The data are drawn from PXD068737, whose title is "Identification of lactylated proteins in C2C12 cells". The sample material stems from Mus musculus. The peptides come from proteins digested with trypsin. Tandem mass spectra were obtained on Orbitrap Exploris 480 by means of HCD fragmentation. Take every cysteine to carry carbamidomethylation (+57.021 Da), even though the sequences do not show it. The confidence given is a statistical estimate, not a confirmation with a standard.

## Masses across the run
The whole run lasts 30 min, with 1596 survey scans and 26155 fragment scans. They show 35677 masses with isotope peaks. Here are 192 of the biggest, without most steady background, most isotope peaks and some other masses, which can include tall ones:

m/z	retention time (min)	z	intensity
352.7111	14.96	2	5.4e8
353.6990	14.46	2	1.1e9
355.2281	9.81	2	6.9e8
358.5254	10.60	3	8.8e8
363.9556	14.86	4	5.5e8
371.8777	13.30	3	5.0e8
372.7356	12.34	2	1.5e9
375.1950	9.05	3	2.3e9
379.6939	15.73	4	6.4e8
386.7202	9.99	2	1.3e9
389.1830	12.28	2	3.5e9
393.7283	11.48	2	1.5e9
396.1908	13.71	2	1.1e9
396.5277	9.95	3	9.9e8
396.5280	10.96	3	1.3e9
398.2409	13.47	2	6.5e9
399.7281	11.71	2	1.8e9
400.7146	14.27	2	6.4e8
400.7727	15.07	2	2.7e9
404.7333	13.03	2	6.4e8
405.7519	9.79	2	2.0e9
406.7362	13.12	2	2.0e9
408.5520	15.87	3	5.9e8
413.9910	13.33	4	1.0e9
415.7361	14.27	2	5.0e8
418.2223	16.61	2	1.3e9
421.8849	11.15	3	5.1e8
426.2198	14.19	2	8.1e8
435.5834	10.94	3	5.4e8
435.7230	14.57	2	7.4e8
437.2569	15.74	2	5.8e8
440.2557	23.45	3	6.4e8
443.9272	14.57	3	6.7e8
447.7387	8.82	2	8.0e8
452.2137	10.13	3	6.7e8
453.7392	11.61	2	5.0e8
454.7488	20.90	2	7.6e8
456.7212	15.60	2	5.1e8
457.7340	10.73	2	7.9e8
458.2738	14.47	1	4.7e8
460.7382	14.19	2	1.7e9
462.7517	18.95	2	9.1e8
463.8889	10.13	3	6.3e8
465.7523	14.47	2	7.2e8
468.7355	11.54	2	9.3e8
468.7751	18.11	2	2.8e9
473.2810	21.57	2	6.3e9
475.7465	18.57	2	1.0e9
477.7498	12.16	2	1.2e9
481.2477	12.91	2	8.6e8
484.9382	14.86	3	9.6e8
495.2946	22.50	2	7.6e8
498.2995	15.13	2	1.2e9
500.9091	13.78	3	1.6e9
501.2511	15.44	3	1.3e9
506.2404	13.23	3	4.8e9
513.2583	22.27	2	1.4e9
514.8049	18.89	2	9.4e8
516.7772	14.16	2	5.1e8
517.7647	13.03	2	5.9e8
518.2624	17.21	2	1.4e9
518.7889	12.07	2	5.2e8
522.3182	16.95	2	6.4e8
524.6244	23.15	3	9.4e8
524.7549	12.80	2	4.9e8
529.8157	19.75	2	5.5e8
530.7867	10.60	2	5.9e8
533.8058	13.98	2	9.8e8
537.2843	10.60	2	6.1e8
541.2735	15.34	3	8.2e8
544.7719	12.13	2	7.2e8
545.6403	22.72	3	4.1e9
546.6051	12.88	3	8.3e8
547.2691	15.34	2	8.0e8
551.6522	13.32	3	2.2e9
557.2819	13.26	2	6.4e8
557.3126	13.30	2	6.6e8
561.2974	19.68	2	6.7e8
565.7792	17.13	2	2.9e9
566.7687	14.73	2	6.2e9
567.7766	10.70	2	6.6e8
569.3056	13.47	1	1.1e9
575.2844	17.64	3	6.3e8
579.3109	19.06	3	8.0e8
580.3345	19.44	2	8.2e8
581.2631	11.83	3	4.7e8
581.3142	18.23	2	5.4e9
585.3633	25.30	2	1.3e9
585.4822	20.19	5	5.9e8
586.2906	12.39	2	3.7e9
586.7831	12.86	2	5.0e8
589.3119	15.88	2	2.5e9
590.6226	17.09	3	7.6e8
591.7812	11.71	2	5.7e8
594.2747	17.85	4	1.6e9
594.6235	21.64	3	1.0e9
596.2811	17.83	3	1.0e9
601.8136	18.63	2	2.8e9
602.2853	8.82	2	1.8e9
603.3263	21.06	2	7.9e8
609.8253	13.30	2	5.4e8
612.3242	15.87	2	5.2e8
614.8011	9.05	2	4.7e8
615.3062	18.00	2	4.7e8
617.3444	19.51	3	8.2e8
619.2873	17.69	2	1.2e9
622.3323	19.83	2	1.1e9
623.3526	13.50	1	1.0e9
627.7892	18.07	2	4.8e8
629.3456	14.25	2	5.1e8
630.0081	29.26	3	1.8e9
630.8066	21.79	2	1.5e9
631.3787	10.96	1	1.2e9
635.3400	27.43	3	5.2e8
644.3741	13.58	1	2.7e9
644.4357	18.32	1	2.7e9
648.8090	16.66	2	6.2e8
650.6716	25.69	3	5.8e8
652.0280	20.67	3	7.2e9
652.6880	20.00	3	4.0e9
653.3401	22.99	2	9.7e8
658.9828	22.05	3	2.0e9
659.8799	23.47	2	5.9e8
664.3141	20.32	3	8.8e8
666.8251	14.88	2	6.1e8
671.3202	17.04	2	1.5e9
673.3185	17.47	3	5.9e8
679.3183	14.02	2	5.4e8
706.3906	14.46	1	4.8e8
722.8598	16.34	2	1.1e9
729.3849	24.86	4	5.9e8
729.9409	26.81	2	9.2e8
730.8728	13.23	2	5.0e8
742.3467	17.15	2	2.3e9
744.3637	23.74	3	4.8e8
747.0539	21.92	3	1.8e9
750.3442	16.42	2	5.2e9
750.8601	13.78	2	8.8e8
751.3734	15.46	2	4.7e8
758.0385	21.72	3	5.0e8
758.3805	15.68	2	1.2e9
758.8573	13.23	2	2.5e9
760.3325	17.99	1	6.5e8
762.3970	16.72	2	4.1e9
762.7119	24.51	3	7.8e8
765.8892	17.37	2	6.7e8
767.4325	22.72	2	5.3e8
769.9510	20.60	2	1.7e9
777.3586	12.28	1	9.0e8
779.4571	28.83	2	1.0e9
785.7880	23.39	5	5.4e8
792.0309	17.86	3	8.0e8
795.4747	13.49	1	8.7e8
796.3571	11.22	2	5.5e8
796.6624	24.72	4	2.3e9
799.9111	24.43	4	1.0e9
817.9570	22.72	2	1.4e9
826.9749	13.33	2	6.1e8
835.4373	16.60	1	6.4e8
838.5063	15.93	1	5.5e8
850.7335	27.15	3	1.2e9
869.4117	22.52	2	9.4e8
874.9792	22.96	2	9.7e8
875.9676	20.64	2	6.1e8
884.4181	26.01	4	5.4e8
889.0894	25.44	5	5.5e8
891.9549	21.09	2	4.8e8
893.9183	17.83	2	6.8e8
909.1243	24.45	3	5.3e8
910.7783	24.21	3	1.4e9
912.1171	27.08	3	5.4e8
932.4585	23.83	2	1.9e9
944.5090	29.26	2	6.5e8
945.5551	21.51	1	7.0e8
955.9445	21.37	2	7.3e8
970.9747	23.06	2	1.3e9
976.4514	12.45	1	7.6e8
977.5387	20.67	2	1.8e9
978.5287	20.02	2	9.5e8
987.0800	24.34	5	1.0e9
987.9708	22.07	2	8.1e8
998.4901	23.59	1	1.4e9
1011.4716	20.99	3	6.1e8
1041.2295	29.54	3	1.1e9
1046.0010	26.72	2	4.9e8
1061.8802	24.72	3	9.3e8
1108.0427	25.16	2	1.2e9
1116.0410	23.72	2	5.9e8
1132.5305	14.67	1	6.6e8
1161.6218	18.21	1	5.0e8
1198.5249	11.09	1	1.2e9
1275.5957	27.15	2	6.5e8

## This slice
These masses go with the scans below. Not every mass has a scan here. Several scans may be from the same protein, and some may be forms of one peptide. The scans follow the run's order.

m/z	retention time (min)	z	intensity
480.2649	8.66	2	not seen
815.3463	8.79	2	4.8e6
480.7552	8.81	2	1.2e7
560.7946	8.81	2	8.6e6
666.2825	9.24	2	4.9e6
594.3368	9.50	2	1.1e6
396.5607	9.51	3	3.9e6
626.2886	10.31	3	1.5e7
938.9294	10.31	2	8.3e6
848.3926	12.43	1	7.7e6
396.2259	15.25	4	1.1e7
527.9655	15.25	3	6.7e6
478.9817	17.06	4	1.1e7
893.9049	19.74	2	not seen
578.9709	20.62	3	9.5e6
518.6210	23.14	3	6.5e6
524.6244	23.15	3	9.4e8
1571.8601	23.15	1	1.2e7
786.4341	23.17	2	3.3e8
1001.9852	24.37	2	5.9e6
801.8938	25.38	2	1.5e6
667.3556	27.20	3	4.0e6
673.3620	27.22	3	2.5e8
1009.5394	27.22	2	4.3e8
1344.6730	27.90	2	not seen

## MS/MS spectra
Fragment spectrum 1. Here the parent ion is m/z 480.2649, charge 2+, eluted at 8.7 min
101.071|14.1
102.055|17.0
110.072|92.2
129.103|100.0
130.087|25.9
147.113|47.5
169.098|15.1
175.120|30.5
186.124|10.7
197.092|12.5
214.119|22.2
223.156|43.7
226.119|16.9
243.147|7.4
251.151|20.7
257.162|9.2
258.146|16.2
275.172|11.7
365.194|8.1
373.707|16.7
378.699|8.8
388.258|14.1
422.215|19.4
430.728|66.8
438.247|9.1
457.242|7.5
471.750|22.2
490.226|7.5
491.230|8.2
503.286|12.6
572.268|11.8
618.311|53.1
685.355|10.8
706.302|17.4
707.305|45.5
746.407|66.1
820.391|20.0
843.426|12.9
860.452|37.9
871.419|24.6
Peak identities: 101.071 is imm. Q, 129.103 is y1-H2O+, 130.087 is y1-NH3+, 147.113 is y1+, 186.124 is a2+, 197.092 is b2-NH3+, 214.119 is b2+, 243.147 is internal-NK, 257.162 is y2-H2O+, 258.146 is y2-NH3+, 275.172 is y2+, 365.194 is y6-NH3++, 373.707 is y6++, 388.258 is y3+, 422.215 is y7-NH3++, 430.728 is y7++, 457.242 is b4+, 471.750 is precursor-NH3++, 503.286 is y4+, 572.268 is b5+, 618.311 is y5+, 685.355 is b6+, 746.407 is y6+, 843.426 is y7-NH3+, 860.452 is y7+
Sequence: VNKDDIQK
Confidence: 99%

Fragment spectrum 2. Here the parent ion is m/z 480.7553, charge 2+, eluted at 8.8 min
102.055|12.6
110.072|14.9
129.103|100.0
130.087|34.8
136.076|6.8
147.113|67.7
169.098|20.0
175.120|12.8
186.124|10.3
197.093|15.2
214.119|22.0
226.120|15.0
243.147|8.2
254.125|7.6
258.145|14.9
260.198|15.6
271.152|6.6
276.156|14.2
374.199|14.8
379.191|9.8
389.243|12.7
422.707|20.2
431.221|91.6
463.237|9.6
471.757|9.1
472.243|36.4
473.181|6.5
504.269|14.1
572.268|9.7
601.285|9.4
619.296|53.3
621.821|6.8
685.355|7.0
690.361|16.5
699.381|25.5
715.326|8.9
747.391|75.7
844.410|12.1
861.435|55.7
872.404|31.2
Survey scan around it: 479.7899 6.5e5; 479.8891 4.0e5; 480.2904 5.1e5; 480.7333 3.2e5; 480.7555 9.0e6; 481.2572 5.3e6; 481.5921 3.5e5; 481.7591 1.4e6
Against scan 1, the neutral mass is about 0.98 Da heavier. Recurring here: that scan's b2+, b5+, b6+ and y1+. Shifted by that mass: that scan's y2+ to 276.156, y3+ to 389.243, y4+ to 504.269, y5+ to 619.296, y6+ to 747.391.
Peak identities: 129.103 is y1-H2O+, 130.087 is y1-NH3+, 147.113 is y1+, 186.124 is a2+, 197.093 is b2-NH3+, 214.119 is b2+, 243.147 is internal-NK, 258.145 is y2-H2O+, 276.156 is y2+, 374.199 is y6++, 389.243 is y3+, 422.707 is y7-NH3++, 431.221 is y7++, 472.243 is precursor-NH3++, 504.269 is y4+, 572.268 is b5+, 601.285 is y5-H2O+, 619.296 is y5+, 685.355 is b6+, 747.391 is y6+, 844.410 is y7-NH3+, 861.435 is y7+
Sequence: VNKDDIQ[Deamidated]K
Confidence: 99%

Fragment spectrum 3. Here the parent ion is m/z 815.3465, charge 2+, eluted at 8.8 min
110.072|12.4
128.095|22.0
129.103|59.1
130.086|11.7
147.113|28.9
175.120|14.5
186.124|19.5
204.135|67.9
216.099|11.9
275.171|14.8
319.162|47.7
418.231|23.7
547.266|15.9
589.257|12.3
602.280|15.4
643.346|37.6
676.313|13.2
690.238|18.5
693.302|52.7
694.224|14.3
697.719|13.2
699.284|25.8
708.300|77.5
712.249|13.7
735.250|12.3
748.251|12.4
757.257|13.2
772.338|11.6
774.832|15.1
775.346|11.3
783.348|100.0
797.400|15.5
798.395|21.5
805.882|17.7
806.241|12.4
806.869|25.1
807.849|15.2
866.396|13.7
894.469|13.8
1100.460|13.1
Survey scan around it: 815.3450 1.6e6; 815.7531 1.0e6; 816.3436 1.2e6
Peak identities: 129.103 is y1-H2O+, 130.086 is y1-NH3+, 147.113 is y1+, 216.099 is b2+, 275.171 is y2+, 699.284 is y13-NH3++, 783.348 is precursor-CH4SO++, 866.396 is y8+, 1100.460 is y10+
Sequence: NTDQASM[Oxidation]PDNTAAQK, carrying a sodium ion in place of a proton (+21.982 Da) at an undetermined site
Confidence: 40%

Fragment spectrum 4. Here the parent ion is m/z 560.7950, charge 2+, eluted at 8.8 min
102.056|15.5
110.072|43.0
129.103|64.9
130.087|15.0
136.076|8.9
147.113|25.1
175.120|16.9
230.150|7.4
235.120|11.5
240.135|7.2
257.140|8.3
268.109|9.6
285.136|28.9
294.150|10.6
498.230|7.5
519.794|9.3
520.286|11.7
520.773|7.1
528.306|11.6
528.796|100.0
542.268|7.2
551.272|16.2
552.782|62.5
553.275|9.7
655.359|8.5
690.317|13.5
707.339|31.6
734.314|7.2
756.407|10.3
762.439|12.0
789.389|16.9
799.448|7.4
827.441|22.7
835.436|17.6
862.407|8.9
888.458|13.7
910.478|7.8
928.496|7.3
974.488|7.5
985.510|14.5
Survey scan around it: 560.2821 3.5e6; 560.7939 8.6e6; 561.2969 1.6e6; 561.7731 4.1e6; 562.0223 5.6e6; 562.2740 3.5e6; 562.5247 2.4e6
Peak identities: 129.103 is y1-H2O+, 130.087 is y1-NH3+, 147.113 is y1+, 230.150 is y2-CH4SO+, 294.150 is y2+, 528.796 is precursor-CH4SO++, 542.268 is b4+, 655.359 is b5+, 756.407 is b6+, 799.448 is a7+, 827.441 is b7+, 835.436 is y7+, 910.478 is b8-CH4SO+, 974.488 is b8+
Sequence: RQ[Deamidated]QQLTAM[Oxidation]K
Confidence: 65%
Other contenders: RQQQ[Deamidated]LTAM[Oxidation]K, probability 20%; RQQ[Deamidated]QLTAM[Oxidation]K, probability 15%
Localization is not certain.

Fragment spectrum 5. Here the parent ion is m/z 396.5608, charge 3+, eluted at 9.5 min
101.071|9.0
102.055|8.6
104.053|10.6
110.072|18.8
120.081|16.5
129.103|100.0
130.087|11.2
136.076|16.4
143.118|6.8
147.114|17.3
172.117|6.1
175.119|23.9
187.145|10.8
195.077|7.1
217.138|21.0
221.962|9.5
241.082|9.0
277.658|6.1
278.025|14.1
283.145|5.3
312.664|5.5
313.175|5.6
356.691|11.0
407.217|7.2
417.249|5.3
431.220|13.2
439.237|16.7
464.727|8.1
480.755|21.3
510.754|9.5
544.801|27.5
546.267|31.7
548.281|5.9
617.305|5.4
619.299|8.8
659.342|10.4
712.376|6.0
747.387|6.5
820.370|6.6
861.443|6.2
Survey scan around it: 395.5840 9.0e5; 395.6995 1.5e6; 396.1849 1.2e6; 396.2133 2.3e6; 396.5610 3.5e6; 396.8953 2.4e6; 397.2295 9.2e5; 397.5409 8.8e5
Compared with scan 2, this peptide measures about 227.16 Da heavier. Recurring here: that scan's y1+, y5+, y6+, y7+ and y7++.
Peak identities: 129.103 is y1-H2O+, 130.087 is y1-NH3+, 147.114 is y1+, 431.220 is y7++, 480.755 is y8++, 544.801 is y9++, 619.299 is y5+, 747.387 is y6+, 861.443 is y7+
Sequence: VKVNKDDIQ[Deamidated]K
Confidence: 95%

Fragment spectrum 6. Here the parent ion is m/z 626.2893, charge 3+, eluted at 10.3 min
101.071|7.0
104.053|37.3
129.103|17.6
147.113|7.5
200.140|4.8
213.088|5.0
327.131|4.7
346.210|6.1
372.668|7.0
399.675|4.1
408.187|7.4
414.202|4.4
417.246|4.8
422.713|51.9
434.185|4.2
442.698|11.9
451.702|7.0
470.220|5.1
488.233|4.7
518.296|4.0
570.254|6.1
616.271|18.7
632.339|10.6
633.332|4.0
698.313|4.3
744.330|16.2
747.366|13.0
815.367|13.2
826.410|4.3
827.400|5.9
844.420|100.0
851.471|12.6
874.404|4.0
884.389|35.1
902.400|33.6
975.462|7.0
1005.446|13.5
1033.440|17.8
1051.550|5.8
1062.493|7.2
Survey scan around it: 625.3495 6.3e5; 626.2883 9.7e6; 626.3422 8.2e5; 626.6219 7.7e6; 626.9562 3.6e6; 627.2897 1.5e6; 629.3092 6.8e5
Peak identities: 101.071 is imm. Q, 104.053 is imm. M, 129.103 is y1-H2O+, 147.113 is y1+, 213.088 is internal-PD, 327.131 is internal-PDN, 346.210 is y3+, 372.668 is b6++, 399.675 is b7-NH3++, 408.187 is b7++, 414.202 is y8-NH3++, 417.246 is y4+, 422.713 is y8++, 442.698 is b8-H2O++, 451.702 is b8++, 488.233 is y9++, 518.296 is y5+, 570.254 is internal-PDNTAA, 616.271 is b5+, 632.339 is y6+, 744.330 is b6+, 747.366 is y7+, 815.367 is b7+, 826.410 is y8-H2O+, 827.400 is y8-NH3+, 844.420 is y8+, 874.404 is y16++, 884.389 is b8-H2O+, 902.400 is b8+, 975.462 is y9+, 1005.446 is a9+, 1033.440 is b9+, 1062.493 is y10+
Sequence: ERNTDQASMPDNTAAQK
Confidence: 99%

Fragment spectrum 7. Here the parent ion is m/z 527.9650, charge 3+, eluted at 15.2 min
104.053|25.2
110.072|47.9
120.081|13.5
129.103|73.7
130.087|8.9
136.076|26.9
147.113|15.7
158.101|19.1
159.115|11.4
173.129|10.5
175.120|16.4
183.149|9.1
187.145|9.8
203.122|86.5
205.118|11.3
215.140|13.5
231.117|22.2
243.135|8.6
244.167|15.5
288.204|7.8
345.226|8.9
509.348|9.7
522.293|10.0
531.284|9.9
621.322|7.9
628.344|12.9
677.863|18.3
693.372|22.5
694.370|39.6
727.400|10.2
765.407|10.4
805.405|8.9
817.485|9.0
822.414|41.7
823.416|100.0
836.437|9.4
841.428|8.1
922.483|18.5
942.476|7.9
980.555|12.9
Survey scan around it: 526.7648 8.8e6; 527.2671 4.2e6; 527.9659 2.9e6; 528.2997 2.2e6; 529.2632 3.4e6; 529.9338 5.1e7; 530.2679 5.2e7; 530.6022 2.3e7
Peak identities: 110.072 is imm. H, 129.103 is y1-H2O+, 130.087 is y1-NH3+, 136.076 is imm. Y, 147.113 is y1+, 522.293 is precursor-NH3+++, 621.322 is y11++, 628.344 is y6+, 677.863 is y12++, 727.400 is y13++, 765.407 is y7+, 817.485 is b7+, 836.437 is y8+
Sequence: KVIQ[Deamidated]YLAHVASSHK
Confidence: 95%

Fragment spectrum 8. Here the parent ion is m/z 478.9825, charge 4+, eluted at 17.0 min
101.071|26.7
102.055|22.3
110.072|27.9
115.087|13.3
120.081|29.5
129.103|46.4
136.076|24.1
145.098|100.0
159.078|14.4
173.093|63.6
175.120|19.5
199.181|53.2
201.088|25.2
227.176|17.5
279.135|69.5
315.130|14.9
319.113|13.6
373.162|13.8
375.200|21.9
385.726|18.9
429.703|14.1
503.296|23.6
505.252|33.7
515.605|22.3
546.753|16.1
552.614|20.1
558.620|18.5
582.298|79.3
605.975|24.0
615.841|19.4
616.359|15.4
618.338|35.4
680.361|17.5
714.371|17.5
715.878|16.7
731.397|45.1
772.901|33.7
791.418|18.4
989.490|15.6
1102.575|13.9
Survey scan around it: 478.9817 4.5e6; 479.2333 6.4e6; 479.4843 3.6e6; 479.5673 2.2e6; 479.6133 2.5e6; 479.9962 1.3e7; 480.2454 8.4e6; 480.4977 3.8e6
Peak identities: none made
Sequence: no reliable match

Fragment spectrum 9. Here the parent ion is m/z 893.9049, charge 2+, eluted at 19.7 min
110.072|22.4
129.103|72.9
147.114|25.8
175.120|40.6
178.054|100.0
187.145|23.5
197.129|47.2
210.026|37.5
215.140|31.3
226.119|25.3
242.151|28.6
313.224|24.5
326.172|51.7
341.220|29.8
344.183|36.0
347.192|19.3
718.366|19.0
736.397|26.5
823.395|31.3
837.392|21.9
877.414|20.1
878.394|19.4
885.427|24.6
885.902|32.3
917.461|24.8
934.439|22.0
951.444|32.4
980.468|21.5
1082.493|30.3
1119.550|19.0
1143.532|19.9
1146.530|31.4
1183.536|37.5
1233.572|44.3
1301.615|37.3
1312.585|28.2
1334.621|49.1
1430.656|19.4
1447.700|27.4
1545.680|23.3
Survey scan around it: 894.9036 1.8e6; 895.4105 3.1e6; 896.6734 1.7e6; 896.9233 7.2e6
Peak identities: 129.103 is y1-H2O+, 147.114 is y1+, 187.145 is a2+, 197.129 is b2-H2O+, 215.140 is b2+, 326.172 is b3-H2O+, 344.183 is b3+, 347.192 is y3+, 823.395 is y7+, 951.444 is y8+, 1082.493 is y9+, 1183.536 is y10+, 1312.585 is y11+
Sequence: LTEMETMQSQ[Deamidated]LM[Oxidation]AEK
Confidence: 95%

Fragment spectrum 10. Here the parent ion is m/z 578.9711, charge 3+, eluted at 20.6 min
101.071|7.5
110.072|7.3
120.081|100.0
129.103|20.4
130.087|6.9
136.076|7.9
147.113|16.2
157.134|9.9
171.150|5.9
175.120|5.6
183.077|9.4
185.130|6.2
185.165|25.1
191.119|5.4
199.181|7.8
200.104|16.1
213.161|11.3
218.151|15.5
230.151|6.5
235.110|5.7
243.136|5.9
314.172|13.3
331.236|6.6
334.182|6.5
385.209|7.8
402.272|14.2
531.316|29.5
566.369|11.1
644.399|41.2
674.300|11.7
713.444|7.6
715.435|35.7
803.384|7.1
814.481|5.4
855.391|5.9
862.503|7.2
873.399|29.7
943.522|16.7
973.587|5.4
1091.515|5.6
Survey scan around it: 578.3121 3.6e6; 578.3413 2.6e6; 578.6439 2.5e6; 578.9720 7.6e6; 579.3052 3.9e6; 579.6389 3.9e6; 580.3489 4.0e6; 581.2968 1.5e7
Peak identities: 101.071 is imm. Q, 120.081 is imm. F, 129.103 is y1-H2O+, 130.087 is y1-NH3+, 147.113 is y1+, 157.134 is internal-AI-CO, 183.077 is b2-NH3+, 185.130 is internal-AI, 200.104 is b2+, 218.151 is y2+, 230.151 is internal-TK, 243.136 is internal-IE, 314.172 is internal-AIE, 331.236 is y3+, 385.209 is internal-AIEA, 402.272 is y4+, 531.316 is y5+, 644.399 is y6+, 715.435 is y7+, 855.391 is b8-H2O+, 862.503 is y8+, 873.399 is b8+, 1091.515 is b10+
Sequence: AQTKEQ[Deamidated]ADFAIEALAK
Confidence: 75%
Other contenders: AQTKEQ[Deamidated]ADFALEALAK, probability 20%
The I/L forms fit the peaks equally well.

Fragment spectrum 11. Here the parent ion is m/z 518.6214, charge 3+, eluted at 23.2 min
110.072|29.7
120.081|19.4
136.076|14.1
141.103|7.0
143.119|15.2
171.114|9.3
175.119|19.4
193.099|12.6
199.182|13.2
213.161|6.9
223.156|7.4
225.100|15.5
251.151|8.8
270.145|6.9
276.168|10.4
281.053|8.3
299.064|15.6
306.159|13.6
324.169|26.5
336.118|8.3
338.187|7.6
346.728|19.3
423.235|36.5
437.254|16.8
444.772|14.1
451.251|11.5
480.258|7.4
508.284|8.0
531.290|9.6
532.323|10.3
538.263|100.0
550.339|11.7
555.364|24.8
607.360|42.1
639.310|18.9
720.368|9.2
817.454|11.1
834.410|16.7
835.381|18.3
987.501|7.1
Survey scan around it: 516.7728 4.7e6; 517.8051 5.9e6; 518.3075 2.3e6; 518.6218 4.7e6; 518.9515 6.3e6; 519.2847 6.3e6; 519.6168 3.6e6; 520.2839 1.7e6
Peak identities: 110.072 is imm. H, 120.081 is imm. F, 143.119 is internal-LG-CO, 171.114 is internal-LG, 175.119 is y1+, 223.156 is internal-HL-CO, 225.100 is internal-SH, 251.151 is internal-HL, 276.168 is y2+, 306.159 is b3-H2O+, 324.169 is b3+, 423.235 is y3+, 437.254 is b4+, 532.323 is b5-H2O+, 538.263 is y4+, 550.339 is b5+, 607.360 is b6+, 720.368 is y6+, 817.454 is b8-NH3+, 834.410 is y7+, 987.501 is y9-NH3+
Sequence: VSHLLGINVT[Dehydrated]DFTR
Confidence: 40%

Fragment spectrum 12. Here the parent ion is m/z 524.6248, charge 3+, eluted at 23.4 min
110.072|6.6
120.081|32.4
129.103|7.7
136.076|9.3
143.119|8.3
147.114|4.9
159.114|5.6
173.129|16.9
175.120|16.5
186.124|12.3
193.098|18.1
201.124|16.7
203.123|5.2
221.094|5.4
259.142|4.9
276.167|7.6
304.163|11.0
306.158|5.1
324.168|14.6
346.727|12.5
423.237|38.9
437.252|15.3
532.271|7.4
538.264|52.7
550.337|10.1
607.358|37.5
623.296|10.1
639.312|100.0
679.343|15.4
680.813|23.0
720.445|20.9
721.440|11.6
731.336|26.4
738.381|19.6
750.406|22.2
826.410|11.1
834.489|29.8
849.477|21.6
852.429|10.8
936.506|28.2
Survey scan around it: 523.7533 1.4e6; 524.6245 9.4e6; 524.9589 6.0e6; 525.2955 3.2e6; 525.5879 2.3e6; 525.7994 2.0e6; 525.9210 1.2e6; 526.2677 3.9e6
Peak identities: 110.072 is imm. H, 120.081 is imm. F, 159.114 is a2+, 173.129 is internal-VT-CO, 175.120 is y1+, 201.124 is internal-VT, 259.142 is y2-NH3+, 276.167 is y2+, 306.158 is b3-H2O+, 324.168 is b3+, 423.237 is y3+, 437.252 is b4+, 538.264 is y4+, 550.337 is b5+, 607.358 is b6+, 639.312 is y5+, 720.445 is b7+, 738.381 is y6+, 834.489 is b8+, 852.429 is y7+
Sequence: VSHLLGINVTDFTR
Confidence: 99%

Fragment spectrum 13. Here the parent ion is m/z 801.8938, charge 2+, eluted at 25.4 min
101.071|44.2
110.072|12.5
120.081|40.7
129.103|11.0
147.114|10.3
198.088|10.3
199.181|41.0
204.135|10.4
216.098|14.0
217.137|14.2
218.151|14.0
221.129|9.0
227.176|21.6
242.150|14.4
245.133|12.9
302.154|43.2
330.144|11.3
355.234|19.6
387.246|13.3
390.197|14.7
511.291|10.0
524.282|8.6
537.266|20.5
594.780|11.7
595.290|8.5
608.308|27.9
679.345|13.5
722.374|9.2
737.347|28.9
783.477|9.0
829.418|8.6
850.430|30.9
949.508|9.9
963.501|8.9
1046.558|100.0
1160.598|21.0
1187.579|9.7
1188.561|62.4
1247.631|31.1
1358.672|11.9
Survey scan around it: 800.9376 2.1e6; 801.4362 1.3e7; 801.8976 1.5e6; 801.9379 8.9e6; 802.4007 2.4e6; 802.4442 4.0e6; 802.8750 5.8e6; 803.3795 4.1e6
Peak identities: none made
Sequence: no confident match

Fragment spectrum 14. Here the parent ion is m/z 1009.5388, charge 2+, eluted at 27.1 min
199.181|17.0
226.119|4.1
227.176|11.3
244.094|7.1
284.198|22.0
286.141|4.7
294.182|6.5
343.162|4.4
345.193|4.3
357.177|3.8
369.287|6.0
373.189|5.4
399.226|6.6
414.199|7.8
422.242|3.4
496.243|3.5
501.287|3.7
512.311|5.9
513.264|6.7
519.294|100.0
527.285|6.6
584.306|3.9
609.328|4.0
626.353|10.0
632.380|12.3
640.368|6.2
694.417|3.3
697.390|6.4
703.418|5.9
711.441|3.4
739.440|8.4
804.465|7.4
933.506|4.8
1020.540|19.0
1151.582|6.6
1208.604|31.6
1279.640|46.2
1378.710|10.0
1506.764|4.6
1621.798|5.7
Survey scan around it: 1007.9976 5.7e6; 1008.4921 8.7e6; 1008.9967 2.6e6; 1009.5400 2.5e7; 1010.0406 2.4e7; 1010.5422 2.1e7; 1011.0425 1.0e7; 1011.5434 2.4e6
Peak identities: 199.181 is a2+, 226.119 is internal-PGA, 227.176 is b2+, 244.094 is internal-DQ, 284.198 is b3+, 286.141 is internal-GLD, 294.182 is y2+, 343.162 is internal-DQV, 357.177 is internal-LDQ, 373.189 is internal-PGAF, 399.226 is internal-IGLD, 414.199 is internal-GLDQ, 422.242 is y4+, 512.311 is b5+, 519.294 is y5+, 632.380 is y6+, 640.368 is b6+, 703.418 is y7+, 711.441 is a7+, 739.440 is b7+, 804.465 is y8+, 933.506 is y9+, 1020.540 is y10+, 1151.582 is y11+, 1208.604 is y12+, 1279.640 is y13+, 1378.710 is y14+, 1506.764 is y15+, 1621.798 is y16+
Sequence: IIGLDQVAGMSETALPGAFK
Confidence: 99%

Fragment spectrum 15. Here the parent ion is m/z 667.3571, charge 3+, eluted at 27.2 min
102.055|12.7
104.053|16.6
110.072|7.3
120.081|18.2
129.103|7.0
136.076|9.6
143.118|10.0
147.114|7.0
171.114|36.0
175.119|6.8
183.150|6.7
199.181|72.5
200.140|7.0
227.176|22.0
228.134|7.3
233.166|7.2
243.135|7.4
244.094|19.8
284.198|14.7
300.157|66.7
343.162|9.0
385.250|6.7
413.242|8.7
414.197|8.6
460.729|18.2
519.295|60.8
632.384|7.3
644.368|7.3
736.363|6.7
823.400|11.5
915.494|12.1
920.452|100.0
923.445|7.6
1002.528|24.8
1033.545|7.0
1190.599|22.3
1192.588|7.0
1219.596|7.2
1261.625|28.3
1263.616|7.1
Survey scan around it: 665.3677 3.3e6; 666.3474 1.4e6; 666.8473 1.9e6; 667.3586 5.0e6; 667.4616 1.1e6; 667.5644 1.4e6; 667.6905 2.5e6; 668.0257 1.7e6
Peak identities: 102.055 is imm. E, 104.053 is imm. M, 120.081 is imm. F, 129.103 is y1-H2O+, 143.118 is internal-IG-CO, 147.114 is y1+, 171.114 is internal-IG, 199.181 is a2+, 200.140 is internal-QV-CO, 227.176 is b2+, 228.134 is internal-QV, 244.094 is internal-DQ, 284.198 is b3+, 343.162 is internal-DQV, 519.295 is y5+, 632.384 is y6+, 736.363 is y15-NH3++, 915.494 is y9+, 1002.528 is y10+, 1190.599 is y12+, 1261.625 is y13+
Sequence: IIGLDQVAGMSET[Dehydrated]ALPGAFK
Confidence: 20%
Other contenders: IIGLDQVAGMSE[Dehydrated]TALPGAFK, probability 10%; IIGLDQVAGMS[Dehydrated]ETALPGAFK, probability 5%
Localization is not certain.

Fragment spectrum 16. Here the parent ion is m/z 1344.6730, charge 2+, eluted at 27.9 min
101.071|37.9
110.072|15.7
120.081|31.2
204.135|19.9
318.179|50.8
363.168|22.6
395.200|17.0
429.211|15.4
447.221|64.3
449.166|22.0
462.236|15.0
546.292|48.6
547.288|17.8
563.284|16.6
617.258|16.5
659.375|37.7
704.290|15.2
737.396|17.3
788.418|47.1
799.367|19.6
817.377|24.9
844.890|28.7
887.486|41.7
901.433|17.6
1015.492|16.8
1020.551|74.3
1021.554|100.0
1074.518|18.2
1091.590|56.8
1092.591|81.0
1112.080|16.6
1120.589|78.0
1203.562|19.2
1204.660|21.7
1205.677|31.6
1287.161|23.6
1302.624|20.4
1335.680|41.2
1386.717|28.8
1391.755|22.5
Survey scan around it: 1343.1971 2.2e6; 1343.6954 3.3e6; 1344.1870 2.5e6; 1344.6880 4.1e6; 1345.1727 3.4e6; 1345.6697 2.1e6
Peak identities: 120.081 is imm. F, 204.135 is y2+, 318.179 is y3+, 429.211 is y4-H2O+, 447.221 is y4+, 449.166 is b4+, 546.292 is y5+, 617.258 is b6+, 659.375 is y6+, 704.290 is b7+, 788.418 is y7+, 799.367 is b8-H2O+, 817.377 is b8+, 844.890 is b16++, 887.486 is y8+, 901.433 is b17++, 1015.492 is b19++, 1074.518 is b10+, 1112.080 is y21-NH3++, 1120.589 is y21++, 1203.562 is b11+, 1287.161 is y24++, 1302.624 is b12+, 1335.680 is precursor-H2O++, 1386.717 is y13+
Sequence: N[Deamidated]GFEPASLKEEVGEEAIVELVENGK
Confidence: 98%

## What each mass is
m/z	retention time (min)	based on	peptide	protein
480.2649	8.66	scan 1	VNKDDIQK	Myh9 (or a close relative)
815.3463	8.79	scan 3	NTDQASM[Oxidation]PDNTAAQK with a sodium ion in place of a proton (+21.982 Da) (unlocalised) (only a guess)	Myh9 (or a close relative), if the peptide is right
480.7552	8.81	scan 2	VNKDDIQ[Deamidated]K	Myh9 (or a close relative)
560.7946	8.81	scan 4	RQ[Deamidated]QQLTAM[Oxidation]K (site uncertain)	Myh9 (or a close relative)
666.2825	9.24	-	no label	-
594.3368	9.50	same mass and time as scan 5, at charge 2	VKVNKDDIQ[Deamidated]K	Myh9
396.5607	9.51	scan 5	VKVNKDDIQ[Deamidated]K	Myh9
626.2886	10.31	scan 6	ERNTDQASMPDNTAAQK	Myh9 (or a close relative)
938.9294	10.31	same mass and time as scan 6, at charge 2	ERNTDQASMPDNTAAQK	Myh9 (or a close relative)
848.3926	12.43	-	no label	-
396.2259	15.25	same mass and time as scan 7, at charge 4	KVIQ[Deamidated]YLAHVASSHK	Myh9 (or a close relative)
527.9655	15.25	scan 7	KVIQ[Deamidated]YLAHVASSHK	Myh9 (or a close relative)
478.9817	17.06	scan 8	no label	-
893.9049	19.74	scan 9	LTEMETMQSQ[Deamidated]LM[Oxidation]AEK	Myh9
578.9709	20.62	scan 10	AQTKEQ[Deamidated]ADFAIEALAK (I or L uncertain)	Myh9 (or a close relative)
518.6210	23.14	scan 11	VSHLLGINVT[Dehydrated]DFTR (only a guess)	Myh9, if the peptide is right
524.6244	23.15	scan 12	VSHLLGINVTDFTR	Myh9
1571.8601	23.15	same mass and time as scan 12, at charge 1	VSHLLGINVTDFTR	Myh9
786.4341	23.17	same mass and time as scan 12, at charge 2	VSHLLGINVTDFTR	Myh9
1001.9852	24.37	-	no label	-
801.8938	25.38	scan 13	no label	-
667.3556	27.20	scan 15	IIGLDQVAGMSET[Dehydrated]ALPGAFK (only a guess)	Myh9, if the peptide is right
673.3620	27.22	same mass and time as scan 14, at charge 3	IIGLDQVAGMSETALPGAFK	Myh9
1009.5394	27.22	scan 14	IIGLDQVAGMSETALPGAFK	Myh9
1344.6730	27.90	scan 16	N[Deamidated]GFEPASLKEEVGEEAIVELVENGK	Myh9

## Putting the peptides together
- Scans 1, 2, 4, 5, 6, 7, 9, 10, 12, 14 and 16: 10 peptides of Myosin-9 (Myh9, Q8VDD5). These scans cover residues 39-63, 65-74, 186-199, 357-387, 404-419, 618-637, 802-810 and 868-882 of its 1960 residues. 5 of the peptides could also come from a close relative. Scans 3, 11 and 15 may belong here too.